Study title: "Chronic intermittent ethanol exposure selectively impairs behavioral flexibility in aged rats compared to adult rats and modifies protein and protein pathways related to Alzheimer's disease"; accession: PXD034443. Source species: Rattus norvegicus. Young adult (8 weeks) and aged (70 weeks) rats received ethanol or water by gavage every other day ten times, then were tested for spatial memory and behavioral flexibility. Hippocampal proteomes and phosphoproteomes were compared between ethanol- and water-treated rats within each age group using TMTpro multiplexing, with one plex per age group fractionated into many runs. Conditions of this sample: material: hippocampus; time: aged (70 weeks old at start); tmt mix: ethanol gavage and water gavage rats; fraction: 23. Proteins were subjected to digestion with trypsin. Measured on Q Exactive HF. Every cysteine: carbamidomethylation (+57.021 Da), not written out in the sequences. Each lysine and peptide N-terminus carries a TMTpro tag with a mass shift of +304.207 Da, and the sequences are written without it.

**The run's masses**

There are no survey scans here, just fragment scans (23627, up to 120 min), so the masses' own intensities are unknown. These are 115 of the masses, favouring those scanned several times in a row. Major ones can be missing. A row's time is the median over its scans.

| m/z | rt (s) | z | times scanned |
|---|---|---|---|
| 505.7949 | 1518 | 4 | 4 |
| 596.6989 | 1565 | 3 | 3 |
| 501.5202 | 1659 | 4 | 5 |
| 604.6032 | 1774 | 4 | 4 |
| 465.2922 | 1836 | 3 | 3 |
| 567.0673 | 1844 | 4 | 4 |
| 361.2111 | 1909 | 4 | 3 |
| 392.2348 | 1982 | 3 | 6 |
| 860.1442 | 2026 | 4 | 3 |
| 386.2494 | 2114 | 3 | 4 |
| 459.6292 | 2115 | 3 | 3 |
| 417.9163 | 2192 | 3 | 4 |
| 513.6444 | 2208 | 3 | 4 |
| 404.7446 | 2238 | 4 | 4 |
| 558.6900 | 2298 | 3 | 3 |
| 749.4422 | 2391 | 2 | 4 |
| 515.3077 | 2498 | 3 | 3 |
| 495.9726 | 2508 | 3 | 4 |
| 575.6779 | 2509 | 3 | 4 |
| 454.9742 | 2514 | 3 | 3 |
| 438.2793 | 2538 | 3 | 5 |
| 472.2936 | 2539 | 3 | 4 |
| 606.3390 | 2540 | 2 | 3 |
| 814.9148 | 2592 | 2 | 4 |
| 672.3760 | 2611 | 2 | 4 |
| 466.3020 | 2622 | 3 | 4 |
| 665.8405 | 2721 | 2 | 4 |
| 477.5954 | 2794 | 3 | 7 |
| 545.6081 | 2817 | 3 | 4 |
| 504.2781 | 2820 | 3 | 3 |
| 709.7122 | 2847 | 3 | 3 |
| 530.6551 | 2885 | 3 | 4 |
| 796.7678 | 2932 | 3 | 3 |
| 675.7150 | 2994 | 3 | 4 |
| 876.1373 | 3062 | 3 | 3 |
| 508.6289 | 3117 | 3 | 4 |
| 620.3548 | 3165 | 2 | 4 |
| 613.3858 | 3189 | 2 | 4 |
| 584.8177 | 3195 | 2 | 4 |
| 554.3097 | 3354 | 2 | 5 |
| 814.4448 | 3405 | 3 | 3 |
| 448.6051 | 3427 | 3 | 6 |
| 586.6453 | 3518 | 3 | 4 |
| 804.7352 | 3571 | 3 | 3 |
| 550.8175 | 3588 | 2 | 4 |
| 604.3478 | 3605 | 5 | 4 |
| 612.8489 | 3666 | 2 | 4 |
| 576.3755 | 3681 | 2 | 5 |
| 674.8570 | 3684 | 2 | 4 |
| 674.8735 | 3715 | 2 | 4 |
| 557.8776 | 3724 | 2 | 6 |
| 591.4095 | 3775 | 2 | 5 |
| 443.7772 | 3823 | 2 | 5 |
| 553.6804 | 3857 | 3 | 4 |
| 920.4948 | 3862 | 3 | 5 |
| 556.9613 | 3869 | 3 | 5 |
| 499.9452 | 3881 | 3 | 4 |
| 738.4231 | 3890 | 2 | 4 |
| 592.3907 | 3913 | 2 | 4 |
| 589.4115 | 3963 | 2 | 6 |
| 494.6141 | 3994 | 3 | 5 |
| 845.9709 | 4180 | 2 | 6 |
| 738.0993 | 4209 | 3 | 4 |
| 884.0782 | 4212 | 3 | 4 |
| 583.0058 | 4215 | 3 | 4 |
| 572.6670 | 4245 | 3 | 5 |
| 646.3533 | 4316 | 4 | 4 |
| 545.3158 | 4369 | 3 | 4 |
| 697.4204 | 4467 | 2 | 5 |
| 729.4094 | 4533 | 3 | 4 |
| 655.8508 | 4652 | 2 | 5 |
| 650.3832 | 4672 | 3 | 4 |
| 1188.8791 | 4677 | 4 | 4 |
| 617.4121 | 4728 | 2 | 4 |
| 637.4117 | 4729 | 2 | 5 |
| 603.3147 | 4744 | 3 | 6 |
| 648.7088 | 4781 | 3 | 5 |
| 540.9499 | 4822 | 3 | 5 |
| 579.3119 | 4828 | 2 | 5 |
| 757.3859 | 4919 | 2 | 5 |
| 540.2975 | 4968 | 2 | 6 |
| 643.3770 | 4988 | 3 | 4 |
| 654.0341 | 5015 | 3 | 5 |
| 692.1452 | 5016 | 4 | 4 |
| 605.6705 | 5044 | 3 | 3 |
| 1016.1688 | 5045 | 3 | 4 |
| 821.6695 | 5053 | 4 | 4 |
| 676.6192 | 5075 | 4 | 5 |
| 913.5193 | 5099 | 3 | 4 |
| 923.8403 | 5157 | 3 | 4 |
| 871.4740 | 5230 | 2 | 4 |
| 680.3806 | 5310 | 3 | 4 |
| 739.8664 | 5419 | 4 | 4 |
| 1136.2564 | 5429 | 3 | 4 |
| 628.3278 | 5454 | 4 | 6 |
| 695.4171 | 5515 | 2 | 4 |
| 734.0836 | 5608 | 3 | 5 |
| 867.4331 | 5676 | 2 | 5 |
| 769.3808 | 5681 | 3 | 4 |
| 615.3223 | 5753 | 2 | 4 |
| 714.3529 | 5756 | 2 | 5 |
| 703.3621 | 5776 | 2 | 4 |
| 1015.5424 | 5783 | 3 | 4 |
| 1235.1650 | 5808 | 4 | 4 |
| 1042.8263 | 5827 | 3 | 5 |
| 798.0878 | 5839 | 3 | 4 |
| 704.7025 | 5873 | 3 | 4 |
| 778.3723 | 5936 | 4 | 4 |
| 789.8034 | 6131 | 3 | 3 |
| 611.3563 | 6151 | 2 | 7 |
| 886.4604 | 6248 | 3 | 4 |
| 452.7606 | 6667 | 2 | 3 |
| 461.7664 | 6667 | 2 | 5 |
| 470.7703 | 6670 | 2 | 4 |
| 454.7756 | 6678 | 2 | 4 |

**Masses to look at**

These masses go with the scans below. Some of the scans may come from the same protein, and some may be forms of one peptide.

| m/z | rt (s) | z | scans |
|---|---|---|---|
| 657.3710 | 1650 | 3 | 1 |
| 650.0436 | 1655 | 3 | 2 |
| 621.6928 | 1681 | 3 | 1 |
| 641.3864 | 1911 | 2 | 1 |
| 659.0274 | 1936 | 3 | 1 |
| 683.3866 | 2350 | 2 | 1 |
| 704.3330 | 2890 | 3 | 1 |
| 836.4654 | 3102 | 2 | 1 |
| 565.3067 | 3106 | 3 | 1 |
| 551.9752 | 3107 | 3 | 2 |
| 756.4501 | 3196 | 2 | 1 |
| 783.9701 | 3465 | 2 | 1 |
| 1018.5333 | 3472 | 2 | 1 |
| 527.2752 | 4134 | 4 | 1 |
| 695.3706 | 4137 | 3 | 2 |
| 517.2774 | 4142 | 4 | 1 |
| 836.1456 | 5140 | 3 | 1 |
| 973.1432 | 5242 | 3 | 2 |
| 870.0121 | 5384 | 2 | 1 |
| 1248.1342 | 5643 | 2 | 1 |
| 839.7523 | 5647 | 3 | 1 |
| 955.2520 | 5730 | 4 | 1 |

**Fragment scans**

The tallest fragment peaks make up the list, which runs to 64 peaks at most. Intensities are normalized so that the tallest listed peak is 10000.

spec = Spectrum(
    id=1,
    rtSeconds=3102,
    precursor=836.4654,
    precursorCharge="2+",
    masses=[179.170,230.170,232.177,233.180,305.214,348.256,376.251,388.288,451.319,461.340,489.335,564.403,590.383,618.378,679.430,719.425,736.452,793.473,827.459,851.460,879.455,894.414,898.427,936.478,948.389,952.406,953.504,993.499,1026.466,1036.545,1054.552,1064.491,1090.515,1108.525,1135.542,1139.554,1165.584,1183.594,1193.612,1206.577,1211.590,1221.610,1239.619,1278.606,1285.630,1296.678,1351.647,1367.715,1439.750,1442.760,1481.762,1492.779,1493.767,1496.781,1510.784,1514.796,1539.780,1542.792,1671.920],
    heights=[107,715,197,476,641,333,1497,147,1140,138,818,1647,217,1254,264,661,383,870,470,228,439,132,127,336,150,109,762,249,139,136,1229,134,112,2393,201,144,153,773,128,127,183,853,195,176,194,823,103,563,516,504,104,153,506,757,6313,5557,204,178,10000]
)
Peptide call: ALETCGGDLK
Probability: 0.99
Protein: Elongation factor Ts, mitochondrial (Tsfm, Q9QYU2)
Ions assigned:
cleaved tag	305.214
a1+	348.256
b1+	376.251
y1+	451.319
a2+	461.340
b2+	489.335
y2+	564.403
a3+	590.383
b3+	618.378
y3+	679.430
b4+	719.425
y4+	736.452
y5+	793.473
prec-H2O++	827.459
a5+	851.460
b5+	879.455
b6+	936.478
y6+	953.504
b7+	993.499
y7-H2O+	1036.545
y7+	1054.552
b8-H2O+	1090.515
b8+	1108.525
y8-H2O+	1165.584
y8+	1183.594
a9+	1193.612
b9+	1221.610
y9+	1296.678
prec+	1671.920

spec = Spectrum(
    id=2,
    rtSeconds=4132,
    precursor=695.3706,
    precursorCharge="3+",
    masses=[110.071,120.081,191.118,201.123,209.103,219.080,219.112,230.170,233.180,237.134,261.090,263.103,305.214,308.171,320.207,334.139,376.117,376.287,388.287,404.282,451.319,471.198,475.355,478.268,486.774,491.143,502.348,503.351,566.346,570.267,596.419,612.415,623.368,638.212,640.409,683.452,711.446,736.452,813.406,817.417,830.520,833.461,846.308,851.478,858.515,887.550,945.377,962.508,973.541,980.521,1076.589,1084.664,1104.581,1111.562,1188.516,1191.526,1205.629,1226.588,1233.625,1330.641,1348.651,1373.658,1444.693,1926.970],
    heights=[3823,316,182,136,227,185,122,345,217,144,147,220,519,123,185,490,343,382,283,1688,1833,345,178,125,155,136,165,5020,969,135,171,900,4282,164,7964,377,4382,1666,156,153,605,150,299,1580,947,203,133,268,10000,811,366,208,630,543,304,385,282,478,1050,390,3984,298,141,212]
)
Peptide call: VVHAFDMEDLGDK
Probability: 0.99
Protein: CDGSH iron-sulfur domain-containing protein 1 (Cisd1, B0K020)
Ions assigned:
H immonium	110.071
F immonium	120.081
internal-AF-CO	191.118
internal-HA	209.103
internal-AF	219.112
internal-VH	237.134
internal-ME	261.090
internal-FD	263.103
cleaved tag	305.214
internal-VHA	308.171
internal-AFD	334.139
internal-DME	376.117
a1+	376.287
b1+	404.282
y1+	451.319
internal-HAFD	471.198
a2+	475.355
b6-H2O++	478.268
internal-DMED	491.143
b2+	503.351
y2+	566.346
a3+	612.415
y3+	623.368
b3+	640.409
a4+	683.452
b4+	711.446
y4+	736.452
a5+	830.520
y5-H2O+	833.461
y5+	851.478
b5+	858.515
y6-H2O+	962.508
b6+	973.541
y6+	980.521
a7+	1076.589
b7+	1104.581
y7+	1111.562
a8+	1205.629
y8+	1226.588
b8+	1233.625
b9-H2O+	1330.641
b9+	1348.651
y9+	1373.658
y10+	1444.693

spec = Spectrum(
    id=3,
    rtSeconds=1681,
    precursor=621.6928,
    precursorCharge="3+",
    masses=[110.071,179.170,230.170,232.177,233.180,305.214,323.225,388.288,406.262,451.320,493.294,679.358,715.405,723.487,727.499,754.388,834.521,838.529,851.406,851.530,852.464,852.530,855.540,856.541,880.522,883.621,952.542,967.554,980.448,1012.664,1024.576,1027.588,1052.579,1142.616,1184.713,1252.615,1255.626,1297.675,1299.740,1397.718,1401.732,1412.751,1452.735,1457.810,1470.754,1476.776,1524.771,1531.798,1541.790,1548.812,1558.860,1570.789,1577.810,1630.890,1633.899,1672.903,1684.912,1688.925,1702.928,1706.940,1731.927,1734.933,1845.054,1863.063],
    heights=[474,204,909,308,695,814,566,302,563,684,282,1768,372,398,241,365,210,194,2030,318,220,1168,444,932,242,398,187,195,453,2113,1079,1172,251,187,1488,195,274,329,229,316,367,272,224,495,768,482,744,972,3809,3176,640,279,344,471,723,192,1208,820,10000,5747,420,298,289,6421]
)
Peptide call: TSADGN[Deamidated]EKK
Probability: 0.98
Protein: 14-3-3 protein gamma (Ywhag, P61983)
Ions assigned:
cleaved tag	305.214
b1+	406.262
y1+	451.320
b2+	493.294
b4+	679.358
b6+	851.406
y2+	883.621
b7+	980.448
y3+	1012.664
y5+	1184.713
y6+	1299.740
b8+	1412.751
y8+	1457.810
prec+	1863.063

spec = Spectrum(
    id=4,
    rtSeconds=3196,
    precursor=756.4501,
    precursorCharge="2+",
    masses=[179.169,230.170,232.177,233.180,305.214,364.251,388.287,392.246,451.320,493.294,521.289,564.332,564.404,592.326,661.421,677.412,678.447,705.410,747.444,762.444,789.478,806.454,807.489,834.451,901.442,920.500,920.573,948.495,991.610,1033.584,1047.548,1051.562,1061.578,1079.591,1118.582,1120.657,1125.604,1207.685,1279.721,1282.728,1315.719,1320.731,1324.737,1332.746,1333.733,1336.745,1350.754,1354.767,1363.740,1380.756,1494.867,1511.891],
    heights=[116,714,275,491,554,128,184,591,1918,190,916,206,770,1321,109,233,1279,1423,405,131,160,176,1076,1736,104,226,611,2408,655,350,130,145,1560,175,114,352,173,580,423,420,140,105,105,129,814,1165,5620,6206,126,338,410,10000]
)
Peptide call: SEALENIK
Probability: 0.99
Protein: Early endosome antigen 1 (Eea1, A0A8I6AIN6)
Ions assigned:
cleaved tag	305.214
a1+	364.251
b1+	392.246
y1+	451.320
a2+	493.294
b2+	521.289
a3+	564.332
y2+	564.404
b3+	592.326
y3-NH3+	661.421
a4+	677.412
y3+	678.447
b4+	705.410
prec-H2O++	747.444
y4-H2O+	789.478
a5+	806.454
y4+	807.489
b5+	834.451
a6+	920.500
y5+	920.573
b6+	948.495
y6+	991.610
a7+	1033.584
b7+	1061.578
y7+	1120.657
prec+	1511.891

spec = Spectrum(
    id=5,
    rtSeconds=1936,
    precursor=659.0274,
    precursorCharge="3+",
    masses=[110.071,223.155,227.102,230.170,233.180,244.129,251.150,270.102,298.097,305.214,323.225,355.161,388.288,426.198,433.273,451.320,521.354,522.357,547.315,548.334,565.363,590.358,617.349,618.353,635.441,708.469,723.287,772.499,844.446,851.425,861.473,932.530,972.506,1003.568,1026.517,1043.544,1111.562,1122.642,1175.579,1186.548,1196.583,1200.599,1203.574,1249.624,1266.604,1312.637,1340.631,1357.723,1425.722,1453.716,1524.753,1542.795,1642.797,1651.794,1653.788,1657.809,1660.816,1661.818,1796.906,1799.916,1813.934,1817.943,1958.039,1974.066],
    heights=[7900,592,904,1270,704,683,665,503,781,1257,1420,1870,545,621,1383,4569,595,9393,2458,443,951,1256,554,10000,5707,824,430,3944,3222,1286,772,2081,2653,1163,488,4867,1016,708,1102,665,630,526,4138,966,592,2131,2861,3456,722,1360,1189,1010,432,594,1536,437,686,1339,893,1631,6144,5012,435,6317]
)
Peptide call: QNAPEQACHLAK
Probability: 0.99
Protein: 14-3-3 protein gamma (Ywhag, P61983)
Ions assigned:
H immonium	110.071
internal-HL-CO	223.155
internal-PE	227.102
internal-HL	251.150
internal-CH-CO	270.102
internal-CH	298.097
cleaved tag	305.214
internal-PEQ	355.161
internal-APEQ	426.198
b1+	433.273
y1+	451.320
y2+	522.357
b2+	547.315
a3+	590.358
b3+	618.353
y3+	635.441
internal-PEQACH	723.287
y4+	772.499
b5+	844.446
y5+	932.530
b6+	972.506
y6+	1003.568
b7-NH3+	1026.517
b7+	1043.544
a8+	1175.579
b8-NH3+	1186.548
b8+	1203.574
a9+	1312.637
b9+	1340.631
y9+	1357.723
a10+	1425.722
b10+	1453.716
b11+	1524.753
y11+	1542.795

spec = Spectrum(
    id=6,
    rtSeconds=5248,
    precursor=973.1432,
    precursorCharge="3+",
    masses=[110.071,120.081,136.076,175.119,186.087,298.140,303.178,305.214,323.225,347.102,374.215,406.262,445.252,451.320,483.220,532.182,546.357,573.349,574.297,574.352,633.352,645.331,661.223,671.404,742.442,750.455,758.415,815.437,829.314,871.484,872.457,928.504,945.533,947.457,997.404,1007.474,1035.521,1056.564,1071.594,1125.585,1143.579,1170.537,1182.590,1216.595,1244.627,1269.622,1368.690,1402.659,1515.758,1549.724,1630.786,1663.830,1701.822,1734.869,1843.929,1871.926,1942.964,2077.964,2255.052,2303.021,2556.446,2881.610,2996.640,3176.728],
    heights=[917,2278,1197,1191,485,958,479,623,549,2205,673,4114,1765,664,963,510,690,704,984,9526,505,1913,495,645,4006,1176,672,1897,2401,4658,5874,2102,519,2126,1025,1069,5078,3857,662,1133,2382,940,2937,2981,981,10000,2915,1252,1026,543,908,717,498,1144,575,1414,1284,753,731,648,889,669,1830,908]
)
Peptide call: TPAPAEGQCADFVSFYGGLAEAAQR
Probability: 0.99
Protein: Malonyl-CoA decarboxylase, mitochondrial (Mlycd, Q920F5)
Ions assigned:
F immonium	120.081
Y immonium	136.076
y1+	175.119
internal-GQ	186.087
internal-PAE	298.140
y2+	303.178
cleaved tag	305.214
internal-CAD	347.102
y3+	374.215
b1+	406.262
y4+	445.252
internal-PAEGQ	483.220
a3+	546.357
y5+	574.297
b3+	574.352
y6+	645.331
b4+	671.404
b5+	742.442
y7+	758.415
y8+	815.437
b6+	871.484
y9+	872.457
b7+	928.504
y10+	1035.521
b8+	1056.564
y11+	1182.590
b9+	1216.595
y12+	1269.622
y13+	1368.690
b11+	1402.659
y14+	1515.758
b12+	1549.724
y15+	1630.786
y16+	1701.822

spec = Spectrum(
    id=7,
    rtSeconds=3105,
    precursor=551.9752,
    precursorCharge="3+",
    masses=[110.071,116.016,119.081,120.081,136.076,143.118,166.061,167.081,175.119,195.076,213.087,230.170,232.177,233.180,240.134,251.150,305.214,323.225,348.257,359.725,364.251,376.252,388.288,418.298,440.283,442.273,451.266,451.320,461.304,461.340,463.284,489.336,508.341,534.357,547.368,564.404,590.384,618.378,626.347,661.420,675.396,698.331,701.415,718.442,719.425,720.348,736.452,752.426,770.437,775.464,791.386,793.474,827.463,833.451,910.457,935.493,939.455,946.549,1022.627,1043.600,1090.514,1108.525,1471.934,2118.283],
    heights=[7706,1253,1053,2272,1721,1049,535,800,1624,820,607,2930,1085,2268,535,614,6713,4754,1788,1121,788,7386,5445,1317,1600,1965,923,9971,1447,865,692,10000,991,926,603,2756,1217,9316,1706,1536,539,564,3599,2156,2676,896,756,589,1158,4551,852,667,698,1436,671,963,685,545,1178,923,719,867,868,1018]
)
Peptide call: not identified

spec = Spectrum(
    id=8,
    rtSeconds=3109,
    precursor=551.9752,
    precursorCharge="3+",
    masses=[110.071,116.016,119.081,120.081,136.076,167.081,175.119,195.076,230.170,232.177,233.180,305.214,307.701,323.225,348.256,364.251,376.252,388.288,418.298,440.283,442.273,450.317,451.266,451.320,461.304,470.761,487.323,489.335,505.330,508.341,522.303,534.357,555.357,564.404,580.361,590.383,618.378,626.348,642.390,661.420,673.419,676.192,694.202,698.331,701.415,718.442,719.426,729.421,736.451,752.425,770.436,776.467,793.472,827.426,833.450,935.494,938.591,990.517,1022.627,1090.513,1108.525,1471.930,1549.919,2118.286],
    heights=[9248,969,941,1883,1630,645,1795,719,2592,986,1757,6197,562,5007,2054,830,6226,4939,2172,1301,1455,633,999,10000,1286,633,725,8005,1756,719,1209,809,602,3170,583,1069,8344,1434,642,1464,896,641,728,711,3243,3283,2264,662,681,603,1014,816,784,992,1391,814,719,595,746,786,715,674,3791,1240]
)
Peptide call: unidentified

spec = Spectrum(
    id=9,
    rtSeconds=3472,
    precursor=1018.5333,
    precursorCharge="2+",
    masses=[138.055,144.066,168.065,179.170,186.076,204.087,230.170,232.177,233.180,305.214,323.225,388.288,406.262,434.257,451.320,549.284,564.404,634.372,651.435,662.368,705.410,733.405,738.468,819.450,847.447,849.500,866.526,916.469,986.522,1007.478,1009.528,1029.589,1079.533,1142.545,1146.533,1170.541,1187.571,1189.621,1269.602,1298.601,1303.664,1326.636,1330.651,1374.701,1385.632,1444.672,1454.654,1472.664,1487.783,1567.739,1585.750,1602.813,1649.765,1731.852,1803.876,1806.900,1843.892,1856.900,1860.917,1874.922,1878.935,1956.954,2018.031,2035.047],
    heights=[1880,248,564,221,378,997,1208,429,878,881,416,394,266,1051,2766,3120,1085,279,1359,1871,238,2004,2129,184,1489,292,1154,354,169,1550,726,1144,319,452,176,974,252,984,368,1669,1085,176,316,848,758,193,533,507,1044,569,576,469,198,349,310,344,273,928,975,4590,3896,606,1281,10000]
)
Peptide call: EDLANCYQSSLK
Probability: 0.99
Protein: Mono-ADP ribosylhydrolase 2 (Macrod2, A0A8I5ZYG2)
Ions assigned:
cleaved tag	305.214
a1+	406.262
b1+	434.257
y1+	451.320
b2+	549.284
y2+	564.404
a3+	634.372
y3+	651.435
b3+	662.368
a4+	705.410
b4+	733.405
y4+	738.468
a5+	819.450
b5+	847.447
y5-NH3+	849.500
y5+	866.526
b6+	1007.478
prec-H2O++	1009.528
y6+	1029.589
a7+	1142.545
b7+	1170.541
y7+	1189.621
b8+	1298.601
y8+	1303.664
y9+	1374.701
b9+	1385.632
a10+	1444.672
b10-H2O+	1454.654
b10+	1472.664
y10+	1487.783
b11-H2O+	1567.739
b11+	1585.750
y11+	1602.813

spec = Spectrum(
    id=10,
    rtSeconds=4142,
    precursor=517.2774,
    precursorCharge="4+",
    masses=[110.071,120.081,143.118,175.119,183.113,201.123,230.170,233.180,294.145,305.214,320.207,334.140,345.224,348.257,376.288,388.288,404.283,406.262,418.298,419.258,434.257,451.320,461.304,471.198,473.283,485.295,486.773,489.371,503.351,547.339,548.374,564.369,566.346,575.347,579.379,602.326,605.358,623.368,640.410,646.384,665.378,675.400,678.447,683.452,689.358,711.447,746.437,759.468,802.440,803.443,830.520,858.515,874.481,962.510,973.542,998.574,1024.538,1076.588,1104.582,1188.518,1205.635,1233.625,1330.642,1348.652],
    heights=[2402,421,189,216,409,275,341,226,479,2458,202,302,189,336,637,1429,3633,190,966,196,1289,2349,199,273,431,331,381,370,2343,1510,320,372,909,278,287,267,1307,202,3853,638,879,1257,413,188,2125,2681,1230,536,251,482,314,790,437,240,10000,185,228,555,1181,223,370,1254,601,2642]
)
Relative to scan 2, the neutral mass is about 18.01 Da lighter. The peaks in common include scan 2's b4+, b5+, b6+, b7+, b8+, y1+, y2+ and y3+. Shifted by that mass: that scan's b9+ to 1330.642, y6+ to 962.510.
Peptide call: VVHAFDMED[Dehydrated]LGDK
Probability: 0.65
Also possible: VVHAFDME[Dehydrated]DLGDK (prob. 0.10); anything else (prob. 0.25)
The peaks do not settle the modification site.
Protein: CDGSH iron-sulfur domain-containing protein 1 (Cisd1, B0K020), if the peptide is right
Ions assigned (top candidate):
H immonium	110.071
F immonium	120.081
cleaved tag	305.214
internal-AFD	334.140
a1+	376.288
b1+	404.283
y1+	451.320
internal-HAFD	471.198
b2+	503.351
y2+	566.346
y3-H2O+	605.358
y3+	623.368
b3+	640.410
a4+	683.452
b4+	711.447
a5+	830.520
b5+	858.515
y6+	962.510
b6+	973.542
a7+	1076.588
b7+	1104.582
a8+	1205.635
b8+	1233.625
b9+	1330.642

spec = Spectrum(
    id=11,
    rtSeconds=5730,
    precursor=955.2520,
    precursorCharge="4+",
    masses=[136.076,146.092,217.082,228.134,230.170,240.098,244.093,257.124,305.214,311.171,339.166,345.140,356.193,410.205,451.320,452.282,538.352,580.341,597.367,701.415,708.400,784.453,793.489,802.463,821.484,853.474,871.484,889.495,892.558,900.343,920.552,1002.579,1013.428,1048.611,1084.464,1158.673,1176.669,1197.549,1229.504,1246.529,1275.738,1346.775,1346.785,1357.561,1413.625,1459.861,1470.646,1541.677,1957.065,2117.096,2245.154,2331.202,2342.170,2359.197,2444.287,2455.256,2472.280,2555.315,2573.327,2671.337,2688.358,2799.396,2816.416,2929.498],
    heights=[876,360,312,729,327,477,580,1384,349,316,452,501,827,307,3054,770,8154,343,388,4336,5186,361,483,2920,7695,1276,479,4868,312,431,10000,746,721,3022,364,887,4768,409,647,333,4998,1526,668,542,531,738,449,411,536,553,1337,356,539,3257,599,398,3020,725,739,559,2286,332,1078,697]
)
Peptide call: FQQLVQQVALGTMAHCQNLTDQLSTYSK
Probability: 0.99
Protein: Elongation factor Ts, mitochondrial (Tsfm, Q9QYU2)
Ions assigned:
Y immonium	136.076
internal-TD	217.082
internal-VQ	228.134
internal-DQ	244.093
internal-QQ	257.124
cleaved tag	305.214
internal-TDQ	345.140
internal-VQQ	356.193
y1+	451.320
b1+	452.282
y2+	538.352
b2+	580.341
y3+	701.415
b3+	708.400
y4-H2O+	784.453
a4+	793.489
y4+	802.463
b4+	821.484
y5-H2O+	871.484
y5+	889.495
a5+	892.558
b5+	920.552
y6+	1002.579
b6+	1048.611
b7+	1176.669
b8+	1275.738
b9+	1346.775
b10+	1459.861
b15+	1957.065
b16+	2117.096
b17+	2245.154
a18+	2331.202
b18-NH3+	2342.170
b18+	2359.197
a19+	2444.287
b19-NH3+	2455.256
b19+	2472.280
b20-H2O+	2555.315
b20+	2573.327
b21-NH3+	2671.337
b21+	2688.358
b22-NH3+	2799.396
b22+	2816.416
b23+	2929.498

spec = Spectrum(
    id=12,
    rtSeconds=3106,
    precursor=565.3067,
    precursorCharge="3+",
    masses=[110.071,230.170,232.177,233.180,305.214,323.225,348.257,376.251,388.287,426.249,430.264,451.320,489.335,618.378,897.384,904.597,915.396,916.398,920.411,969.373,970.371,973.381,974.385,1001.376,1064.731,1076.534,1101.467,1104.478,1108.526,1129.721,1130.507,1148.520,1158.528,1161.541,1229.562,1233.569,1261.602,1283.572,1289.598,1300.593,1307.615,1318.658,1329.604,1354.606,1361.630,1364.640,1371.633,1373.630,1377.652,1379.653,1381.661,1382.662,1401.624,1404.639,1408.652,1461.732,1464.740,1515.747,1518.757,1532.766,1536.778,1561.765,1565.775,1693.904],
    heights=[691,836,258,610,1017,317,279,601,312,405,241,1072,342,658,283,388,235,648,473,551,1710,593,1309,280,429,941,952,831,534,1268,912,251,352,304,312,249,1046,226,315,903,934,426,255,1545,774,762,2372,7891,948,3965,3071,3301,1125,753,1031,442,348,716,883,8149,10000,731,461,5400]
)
Peptide call: ALETCGGDLK + a sodium ion in place of a proton (+21.982 Da) (site open)
Probability: 0.35
Also possible: anything else (prob. 0.65)
Protein: Elongation factor Ts, mitochondrial (Tsfm, Q9QYU2), if the peptide is right
Ions assigned:
cleaved tag	305.214
a1+	348.257
b1+	376.251
y1+	451.320
b2+	489.335
b3+	618.378
y7+	1076.534
b8+	1130.507
y9+	1318.658
prec+	1693.904

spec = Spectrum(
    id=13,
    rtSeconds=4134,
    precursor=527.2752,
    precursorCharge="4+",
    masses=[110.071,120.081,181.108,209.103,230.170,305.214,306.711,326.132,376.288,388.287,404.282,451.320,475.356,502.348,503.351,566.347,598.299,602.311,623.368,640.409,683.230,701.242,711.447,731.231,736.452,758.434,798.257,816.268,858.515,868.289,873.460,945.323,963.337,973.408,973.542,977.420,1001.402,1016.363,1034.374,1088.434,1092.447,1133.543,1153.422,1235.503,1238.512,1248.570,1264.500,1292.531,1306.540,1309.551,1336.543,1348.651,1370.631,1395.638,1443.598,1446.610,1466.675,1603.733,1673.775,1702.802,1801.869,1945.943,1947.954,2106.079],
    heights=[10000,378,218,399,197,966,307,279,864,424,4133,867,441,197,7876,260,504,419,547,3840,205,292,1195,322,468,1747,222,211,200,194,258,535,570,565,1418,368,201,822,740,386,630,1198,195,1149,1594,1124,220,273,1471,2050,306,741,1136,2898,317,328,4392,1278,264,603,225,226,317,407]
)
Against scan 2, this peptide measures about 21.98 Da heavier. The peaks in common include that scan's b3+, b4+, b5+, b6+, y1+, y2+, y3+ and y4+. Shifted by that mass: that scan's b9+ to 1370.631, y5+ to 873.460, y7+ to 1133.543, y8+ to 1248.570, y9+ to 1395.638.
Peptide call: VVHAFDMEDLGDK, carrying a sodium ion in place of a proton (+21.982 Da) at an undetermined site
Probability: 0.90
Protein: CDGSH iron-sulfur domain-containing protein 1 (Cisd1, B0K020)
Ions assigned:
H immonium	110.071
F immonium	120.081
internal-HA-CO	181.108
internal-HA	209.103
cleaved tag	305.214
a1+	376.288
b1+	404.282
y1+	451.320
a2+	475.356
b2+	503.351
y2+	566.347
y3+	623.368
b3+	640.409
b4+	711.447
y4+	736.452
b5+	858.515
y5+	873.460
b6+	973.542
y7+	1133.543
y8+	1248.570
b9+	1370.631
y9+	1395.638
y10+	1466.675
y11+	1603.733
y12+	1702.802
prec+	2106.079

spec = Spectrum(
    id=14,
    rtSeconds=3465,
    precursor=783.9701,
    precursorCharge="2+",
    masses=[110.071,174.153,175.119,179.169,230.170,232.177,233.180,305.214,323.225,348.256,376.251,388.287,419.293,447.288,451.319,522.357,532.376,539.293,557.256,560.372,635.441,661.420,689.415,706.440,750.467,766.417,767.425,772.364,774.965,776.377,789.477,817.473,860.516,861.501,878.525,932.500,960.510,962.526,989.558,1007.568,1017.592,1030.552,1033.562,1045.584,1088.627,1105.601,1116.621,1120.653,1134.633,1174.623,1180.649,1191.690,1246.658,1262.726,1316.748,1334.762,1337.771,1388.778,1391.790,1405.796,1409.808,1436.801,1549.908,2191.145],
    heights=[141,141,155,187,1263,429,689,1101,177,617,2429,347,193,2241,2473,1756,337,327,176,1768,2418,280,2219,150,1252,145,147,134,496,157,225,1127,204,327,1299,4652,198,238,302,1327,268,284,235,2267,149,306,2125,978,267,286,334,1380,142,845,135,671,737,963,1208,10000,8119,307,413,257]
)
Peptide call: AALEQDLAK
Probability: 0.99
Protein: Early endosome antigen 1 (Eea1, A0A8I6AIN6)
Ions assigned:
cleaved tag	305.214
a1+	348.256
b1+	376.251
a2+	419.293
b2+	447.288
y1+	451.319
y2+	522.357
a3+	532.376
b3+	560.372
y3+	635.441
a4+	661.420
b4+	689.415
y4+	750.467
prec-H2O++	774.965
a5+	789.477
b5+	817.473
y5-H2O+	860.516
y5-NH3+	861.501
y5+	878.525
b6+	932.500
y6-H2O+	989.558
y6+	1007.568
a7+	1017.592
b7+	1045.584
a8+	1088.627
b8+	1116.621
y7+	1120.653
y8+	1191.690

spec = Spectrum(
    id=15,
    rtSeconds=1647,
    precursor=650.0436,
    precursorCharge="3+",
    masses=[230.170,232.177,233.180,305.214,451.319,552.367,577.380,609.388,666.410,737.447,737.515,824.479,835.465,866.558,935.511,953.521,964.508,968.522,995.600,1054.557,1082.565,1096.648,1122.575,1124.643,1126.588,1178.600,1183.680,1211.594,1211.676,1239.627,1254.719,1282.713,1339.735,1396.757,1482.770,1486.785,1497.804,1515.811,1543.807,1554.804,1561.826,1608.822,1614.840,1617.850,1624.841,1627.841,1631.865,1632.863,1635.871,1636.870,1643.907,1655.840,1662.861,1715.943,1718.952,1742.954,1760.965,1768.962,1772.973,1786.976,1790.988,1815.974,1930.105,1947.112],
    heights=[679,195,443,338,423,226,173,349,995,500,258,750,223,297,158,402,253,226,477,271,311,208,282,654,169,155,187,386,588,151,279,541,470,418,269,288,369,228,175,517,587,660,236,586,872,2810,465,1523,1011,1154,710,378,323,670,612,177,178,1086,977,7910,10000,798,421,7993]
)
Peptide call: KEEESAGGTK
Probability: 0.99
Protein: Charged multivesicular body protein 2A (Ube2m, A0A8I5ZYZ8)
Ions assigned:
cleaved tag	305.214
y1+	451.319
y2+	552.367
y3+	609.388
y4+	666.410
y5+	737.447
b1+	737.515
y6+	824.479
b2+	866.558
y7-H2O+	935.511
y7+	953.521
b3+	995.600
y8+	1082.565
a4+	1096.648
b4+	1124.643
a5+	1183.680
b5+	1211.676
a6+	1254.719
b6+	1282.713
b7+	1339.735
b8+	1396.757
b9+	1497.804

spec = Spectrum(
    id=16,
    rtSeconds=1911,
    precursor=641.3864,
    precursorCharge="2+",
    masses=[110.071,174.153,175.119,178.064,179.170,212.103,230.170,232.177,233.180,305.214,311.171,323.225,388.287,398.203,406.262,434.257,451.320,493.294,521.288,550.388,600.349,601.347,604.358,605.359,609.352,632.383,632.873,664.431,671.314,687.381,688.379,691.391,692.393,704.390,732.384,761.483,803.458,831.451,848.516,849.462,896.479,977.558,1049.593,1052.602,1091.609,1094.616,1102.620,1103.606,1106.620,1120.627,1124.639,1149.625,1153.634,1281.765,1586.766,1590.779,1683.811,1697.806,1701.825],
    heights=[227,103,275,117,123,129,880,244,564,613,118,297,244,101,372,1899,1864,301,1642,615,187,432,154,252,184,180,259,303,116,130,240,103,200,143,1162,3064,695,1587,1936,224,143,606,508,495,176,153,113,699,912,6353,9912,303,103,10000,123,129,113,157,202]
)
Peptide call: ESGGPVK
Probability: 0.80
Also possible: anything else (prob. 0.20)
Protein: Charged multivesicular body protein 2A (Ube2m, A0A8I5ZYZ8), if the peptide is right
Ions assigned:
internal-GGP	212.103
cleaved tag	305.214
internal-GGPV	311.171
a1+	406.262
b1+	434.257
y1+	451.320
a2+	493.294
b2+	521.288
y2+	550.388
prec-H2O++	632.383
prec-NH3++	632.873
a5+	704.390
b5+	732.384
y5+	761.483
a6+	803.458
b6+	831.451
y6+	848.516
prec+	1281.765

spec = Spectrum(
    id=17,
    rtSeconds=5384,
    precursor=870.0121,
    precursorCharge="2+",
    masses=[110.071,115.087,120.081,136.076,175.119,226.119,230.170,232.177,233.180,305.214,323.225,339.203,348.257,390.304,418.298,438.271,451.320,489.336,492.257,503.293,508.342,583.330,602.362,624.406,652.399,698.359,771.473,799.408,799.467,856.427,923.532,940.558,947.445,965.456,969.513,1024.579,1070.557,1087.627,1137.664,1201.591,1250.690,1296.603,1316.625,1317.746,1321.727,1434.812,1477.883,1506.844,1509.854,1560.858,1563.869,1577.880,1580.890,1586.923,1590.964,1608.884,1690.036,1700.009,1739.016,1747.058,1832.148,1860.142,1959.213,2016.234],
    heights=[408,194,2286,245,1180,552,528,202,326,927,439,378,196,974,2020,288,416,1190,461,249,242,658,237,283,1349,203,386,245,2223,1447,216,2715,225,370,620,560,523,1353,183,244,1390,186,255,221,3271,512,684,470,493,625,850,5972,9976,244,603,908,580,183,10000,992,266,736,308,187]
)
Peptide call: IAYFPQIVSVAAR
Probability: 0.99
Protein: Isochorismatase domain containing 2A (Isoc2a, A0A8I6GL72)
Ions assigned:
F immonium	120.081
Y immonium	136.076
y1+	175.119
cleaved tag	305.214
internal-PQI	339.203
a1+	390.304
b1+	418.298
internal-PQIV	438.271
b2+	489.336
y5+	503.293
y6+	602.362
a3+	624.406
b3+	652.399
a4+	771.473
b4+	799.467
y9-NH3+	923.532
y9+	940.558
b6+	1024.579
y10+	1087.627
b7+	1137.664
y11+	1250.690
y12+	1321.727
prec+	1739.016

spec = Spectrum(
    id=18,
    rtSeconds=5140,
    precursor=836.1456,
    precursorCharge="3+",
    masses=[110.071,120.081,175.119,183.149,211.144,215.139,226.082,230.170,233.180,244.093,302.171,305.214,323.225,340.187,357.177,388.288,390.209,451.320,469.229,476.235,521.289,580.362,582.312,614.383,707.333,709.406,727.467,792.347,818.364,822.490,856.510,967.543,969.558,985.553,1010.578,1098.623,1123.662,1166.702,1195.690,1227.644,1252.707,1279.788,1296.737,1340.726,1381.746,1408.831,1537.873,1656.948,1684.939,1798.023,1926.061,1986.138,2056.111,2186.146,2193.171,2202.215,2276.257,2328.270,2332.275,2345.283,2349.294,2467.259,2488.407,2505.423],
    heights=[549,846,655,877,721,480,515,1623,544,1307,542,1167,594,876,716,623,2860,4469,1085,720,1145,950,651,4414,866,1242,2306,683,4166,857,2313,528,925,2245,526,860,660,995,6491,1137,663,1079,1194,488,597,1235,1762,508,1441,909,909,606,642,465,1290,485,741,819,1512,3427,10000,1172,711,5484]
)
Peptide call: TDVNKIEEFLEEK
Probability: 0.99
Protein: Chloride intracellular channel protein 6 (Clic6, Q811Q2)
Ions assigned:
F immonium	120.081
cleaved tag	305.214
y1+	451.320
b2+	521.289
y2+	580.362
y3+	709.406
y4+	822.490
y5+	969.558
b5+	1166.702
y7+	1227.644
b6+	1279.788
y8+	1340.726
b7+	1408.831
b8+	1537.873
a9+	1656.948
b9+	1684.939
b10+	1798.023
y11+	1986.138
b12+	2056.111

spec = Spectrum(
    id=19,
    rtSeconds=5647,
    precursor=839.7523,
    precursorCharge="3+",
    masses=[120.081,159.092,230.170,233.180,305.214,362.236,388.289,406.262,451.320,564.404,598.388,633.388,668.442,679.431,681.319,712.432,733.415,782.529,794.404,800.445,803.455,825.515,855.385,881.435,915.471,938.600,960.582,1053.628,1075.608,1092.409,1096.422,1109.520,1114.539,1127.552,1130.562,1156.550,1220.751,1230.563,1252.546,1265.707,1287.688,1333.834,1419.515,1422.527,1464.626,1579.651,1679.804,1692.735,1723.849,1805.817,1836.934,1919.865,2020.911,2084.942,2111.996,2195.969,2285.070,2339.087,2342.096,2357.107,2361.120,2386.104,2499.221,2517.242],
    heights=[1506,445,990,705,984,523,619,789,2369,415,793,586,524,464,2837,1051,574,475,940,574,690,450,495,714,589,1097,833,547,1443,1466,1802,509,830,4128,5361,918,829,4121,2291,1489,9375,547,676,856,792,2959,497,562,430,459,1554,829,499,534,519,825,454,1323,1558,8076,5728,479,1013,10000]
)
Peptide call: TCDISFSDPDDLLNFK, carrying a sodium ion in place of a proton (+21.982 Da) at an undetermined site
Probability: 0.90
Protein: Charged multivesicular body protein 2A (Ube2m, A0A8I5ZYZ8)
Ions assigned:
F immonium	120.081
cleaved tag	305.214
b1+	406.262
y1+	451.320
y2+	598.388
b3+	681.319
y3+	712.432
b4+	794.404
y4+	825.515
b5+	881.435
y5+	938.600
y6+	1075.608
b8+	1230.563
y8+	1287.688
b11+	1579.651
b12+	1692.735
y12+	1723.849
b13+	1805.817
y13+	1836.934
b14+	1919.865
y15+	2111.996
prec+	2517.242

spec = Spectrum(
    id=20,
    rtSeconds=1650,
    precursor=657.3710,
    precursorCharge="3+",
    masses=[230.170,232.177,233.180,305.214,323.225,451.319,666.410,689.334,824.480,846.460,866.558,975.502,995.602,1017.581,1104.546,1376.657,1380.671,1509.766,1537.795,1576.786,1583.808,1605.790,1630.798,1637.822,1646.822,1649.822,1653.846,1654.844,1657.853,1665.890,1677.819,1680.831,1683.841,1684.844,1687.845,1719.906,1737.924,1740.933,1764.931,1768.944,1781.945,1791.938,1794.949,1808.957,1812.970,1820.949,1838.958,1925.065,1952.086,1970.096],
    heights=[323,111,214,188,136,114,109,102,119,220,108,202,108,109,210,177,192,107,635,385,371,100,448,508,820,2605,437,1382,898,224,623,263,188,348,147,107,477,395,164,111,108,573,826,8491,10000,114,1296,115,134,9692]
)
Peptide call: KEEESAGGTK with a sodium ion in place of a proton (+21.982 Da) (unlocalised)
Probability: 0.40
Also possible: anything else (prob. 0.60)
Protein: Charged multivesicular body protein 2A (Ube2m, A0A8I5ZYZ8), if the peptide is right
Ions assigned:
cleaved tag	305.214
y1+	451.319
y4+	666.410
y6+	824.480
b2+	866.558
y7+	975.502
b3+	995.602
y8+	1104.546
prec+	1970.096

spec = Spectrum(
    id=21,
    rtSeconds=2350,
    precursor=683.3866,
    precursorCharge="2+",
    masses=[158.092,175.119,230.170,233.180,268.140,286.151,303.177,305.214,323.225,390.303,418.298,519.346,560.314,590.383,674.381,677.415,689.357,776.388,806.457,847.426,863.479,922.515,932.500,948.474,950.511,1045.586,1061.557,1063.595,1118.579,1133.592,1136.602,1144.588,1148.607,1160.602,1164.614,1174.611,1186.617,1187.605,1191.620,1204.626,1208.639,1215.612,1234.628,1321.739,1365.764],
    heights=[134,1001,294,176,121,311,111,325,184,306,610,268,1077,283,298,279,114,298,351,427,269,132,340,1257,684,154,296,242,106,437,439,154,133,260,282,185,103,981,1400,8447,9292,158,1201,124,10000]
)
Peptide call: LTASEGSLQR
Probability: 0.99
Protein: Early endosome antigen 1 (Eea1, A0A8I6AIN6)
Ions assigned:
y1-NH3+	158.092
y1+	175.119
y2-NH3+	286.151
y2+	303.177
cleaved tag	305.214
a1+	390.303
b1+	418.298
b2+	519.346
y5+	560.314
b3+	590.383
prec-H2O++	674.381
b4+	677.415
y6+	689.357
y7+	776.388
b5+	806.457
y8+	847.426
b6+	863.479
a7+	922.515
b7-H2O+	932.500
y9+	948.474
b7+	950.511
b8-H2O+	1045.586
b8+	1063.595
prec+	1365.764

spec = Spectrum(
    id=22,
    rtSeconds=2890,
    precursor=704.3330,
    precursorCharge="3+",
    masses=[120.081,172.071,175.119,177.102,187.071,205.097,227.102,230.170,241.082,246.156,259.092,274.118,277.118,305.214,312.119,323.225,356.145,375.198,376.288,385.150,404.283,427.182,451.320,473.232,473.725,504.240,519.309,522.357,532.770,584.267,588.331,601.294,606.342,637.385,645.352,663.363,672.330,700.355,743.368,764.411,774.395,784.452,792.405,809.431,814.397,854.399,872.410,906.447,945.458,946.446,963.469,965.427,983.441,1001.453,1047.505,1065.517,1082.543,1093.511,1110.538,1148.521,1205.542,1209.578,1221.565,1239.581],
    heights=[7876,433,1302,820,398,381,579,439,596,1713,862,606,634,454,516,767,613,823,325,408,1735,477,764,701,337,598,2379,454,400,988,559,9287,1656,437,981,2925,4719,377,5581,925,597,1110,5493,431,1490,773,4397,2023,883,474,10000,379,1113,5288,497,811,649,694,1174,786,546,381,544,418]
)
Peptide call: VDSGENGFEEAAPEEAR
Probability: 0.99
Protein: Chloride intracellular channel protein 6 (Clic6, Q811Q2)
Ions assigned:
F immonium	120.081
internal-NG	172.071
y1+	175.119
internal-GF-CO	177.102
internal-GE	187.071
internal-GF	205.097
internal-PE	227.102
internal-EE-H2O	241.082
y2+	246.156
internal-EE	259.092
internal-FE	277.118
cleaved tag	305.214
internal-PEE	356.145
y3+	375.198
a1+	376.288
b1+	404.283
internal-APEE	427.182
y4+	504.240
b2+	519.309
y5-NH3+	584.267
b3-H2O+	588.331
y5+	601.294
b3+	606.342
b4-H2O+	645.352
b4+	663.363
y6+	672.330
y7+	743.368
a5+	764.411
b5-H2O+	774.395
b5+	792.405
y8-H2O+	854.399
y8+	872.410
b6+	906.447
b7-H2O+	945.458
b7-NH3+	946.446
b7+	963.469
y9-H2O+	983.441
y9+	1001.453
a8+	1082.543
b8-NH3+	1093.511
b8+	1110.538
y10+	1148.521
y11+	1205.542
b9-H2O+	1221.565
b9+	1239.581

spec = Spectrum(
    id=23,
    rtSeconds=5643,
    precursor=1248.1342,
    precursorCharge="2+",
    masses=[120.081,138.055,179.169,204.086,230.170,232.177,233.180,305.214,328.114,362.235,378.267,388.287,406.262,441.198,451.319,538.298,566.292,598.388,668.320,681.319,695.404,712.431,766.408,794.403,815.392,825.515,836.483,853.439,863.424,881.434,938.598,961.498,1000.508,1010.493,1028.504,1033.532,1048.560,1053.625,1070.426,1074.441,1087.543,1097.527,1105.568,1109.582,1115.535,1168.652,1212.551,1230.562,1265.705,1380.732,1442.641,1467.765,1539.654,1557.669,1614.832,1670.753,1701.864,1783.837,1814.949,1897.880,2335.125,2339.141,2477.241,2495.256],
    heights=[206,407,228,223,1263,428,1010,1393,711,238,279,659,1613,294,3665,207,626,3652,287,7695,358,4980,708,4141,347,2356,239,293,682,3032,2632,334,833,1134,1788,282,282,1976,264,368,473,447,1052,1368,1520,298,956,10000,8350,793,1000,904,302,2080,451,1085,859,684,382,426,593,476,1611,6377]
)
Against scan 19, the neutral mass is about 21.98 Da lighter. Shared peaks include that scan's b4+, b5+, b8+, y1+, y2+, y3+, y4+ and y5+. Moved by the same mass: scan 19's b11+ to 1557.669, b12+ to 1670.753, b13+ to 1783.837, b14+ to 1897.880, y6+ to 1053.625.
Peptide call: TCDISFSDPDDLLNFK
Probability: 0.99
Protein: Charged multivesicular body protein 2A (Ube2m, A0A8I5ZYZ8)
Ions assigned:
F immonium	120.081
cleaved tag	305.214
internal-DPD	328.114
a1+	378.267
b1+	406.262
internal-PDDL	441.198
y1+	451.319
a2+	538.298
b2+	566.292
y2+	598.388
internal-PDDLLN	668.320
b3+	681.319
y3-NH3+	695.404
y3+	712.431
a4+	766.408
b4+	794.403
y4+	825.515
a5+	853.439
b5-H2O+	863.424
b5+	881.434
y5+	938.598
a6+	1000.508
b6-H2O+	1010.493
b6+	1028.504
y6+	1053.625
a7+	1087.543
b7-H2O+	1097.527
b7+	1115.535
y7+	1168.652
b8-H2O+	1212.551
b8+	1230.562
y8+	1265.705
y9+	1380.732
b10+	1442.641
y10+	1467.765
b11-H2O+	1539.654
b11+	1557.669
y11+	1614.832
b12+	1670.753
y12+	1701.864
b13+	1783.837
y13+	1814.949
b14+	1897.880
prec+	2495.256

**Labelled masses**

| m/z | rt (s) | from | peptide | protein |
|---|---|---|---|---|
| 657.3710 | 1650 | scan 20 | KEEESAGGTK + a sodium ion in place of a proton (+21.982 Da) (site open) (only a guess) | Ube2m, if the peptide is right |
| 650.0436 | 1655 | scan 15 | KEEESAGGTK | Ube2m |
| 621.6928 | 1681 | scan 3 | TSADGN[Deamidated]EKK | Ywhag |
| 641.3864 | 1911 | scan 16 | ESGGPVK (uncertain) | Ube2m, if the peptide is right |
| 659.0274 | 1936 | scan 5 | QNAPEQACHLAK | Ywhag |
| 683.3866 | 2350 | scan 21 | LTASEGSLQR | Eea1 |
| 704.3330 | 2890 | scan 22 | VDSGENGFEEAAPEEAR | Clic6 |
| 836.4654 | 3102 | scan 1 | ALETCGGDLK | Tsfm |
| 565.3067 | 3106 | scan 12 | ALETCGGDLK, carrying a sodium ion in place of a proton (+21.982 Da) at an undetermined site (only a guess) | Tsfm, if the peptide is right |
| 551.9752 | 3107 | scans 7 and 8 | unknown | - |
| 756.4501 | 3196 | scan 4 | SEALENIK | Eea1 |
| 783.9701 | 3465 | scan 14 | AALEQDLAK | Eea1 |
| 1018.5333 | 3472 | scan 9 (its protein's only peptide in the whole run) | EDLANCYQSSLK | Macrod2 (rests on one peptide) |
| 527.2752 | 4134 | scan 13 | VVHAFDMEDLGDK and a sodium ion in place of a proton (+21.982 Da), position not fixed by the fragments | Cisd1 |
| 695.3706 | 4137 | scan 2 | VVHAFDMEDLGDK | Cisd1 |
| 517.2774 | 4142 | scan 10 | VVHAFDMED[Dehydrated]LGDK (uncertain) | Cisd1, if the peptide is right |
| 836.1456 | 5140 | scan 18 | TDVNKIEEFLEEK | Clic6 |
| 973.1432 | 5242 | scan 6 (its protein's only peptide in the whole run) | TPAPAEGQCADFVSFYGGLAEAAQR | Mlycd (rests on one peptide) |
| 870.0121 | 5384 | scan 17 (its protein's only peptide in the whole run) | IAYFPQIVSVAAR | Isoc2a (rests on one peptide) |
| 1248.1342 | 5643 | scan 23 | TCDISFSDPDDLLNFK | Ube2m |
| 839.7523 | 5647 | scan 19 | TCDISFSDPDDLLNFK and a sodium ion in place of a proton (+21.982 Da), position not fixed by the fragments | Ube2m |
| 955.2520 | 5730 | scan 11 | FQQLVQQVALGTMAHCQNLTDQLSTYSK | Tsfm |

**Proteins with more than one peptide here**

- Scans 1 and 11: 2 peptides of Elongation factor Ts, mitochondrial (Tsfm, Q9QYU2). These scans cover residues 66-75 and 133-160 of its 324 residues. Scan 12 may belong here too.
- Scans 3 and 5: 2 peptides of 14-3-3 protein gamma (Ywhag, P61983). These scans cover residues 70-78 and 187-198 of its 247 residues.
- Scans 4, 14 and 21: 3 peptides of Early endosome antigen 1 (Eea1, A0A8I6AIN6). These scans cover residues 500-509, 939-946 and 1232-1240 of its 1558 residues.
- Scans 15, 19 and 23: 2 peptides of Charged multivesicular body protein 2A (Ube2m, A0A8I5ZYZ8). These scans cover residues 198-207 and 232-247 of its 369 residues. Scans 16 and 20 may belong here too.
- Scans 18 and 22: 2 peptides of Chloride intracellular channel protein 6 (Clic6, Q811Q2). These scans cover residues 262-278 and 446-458 of its 612 residues.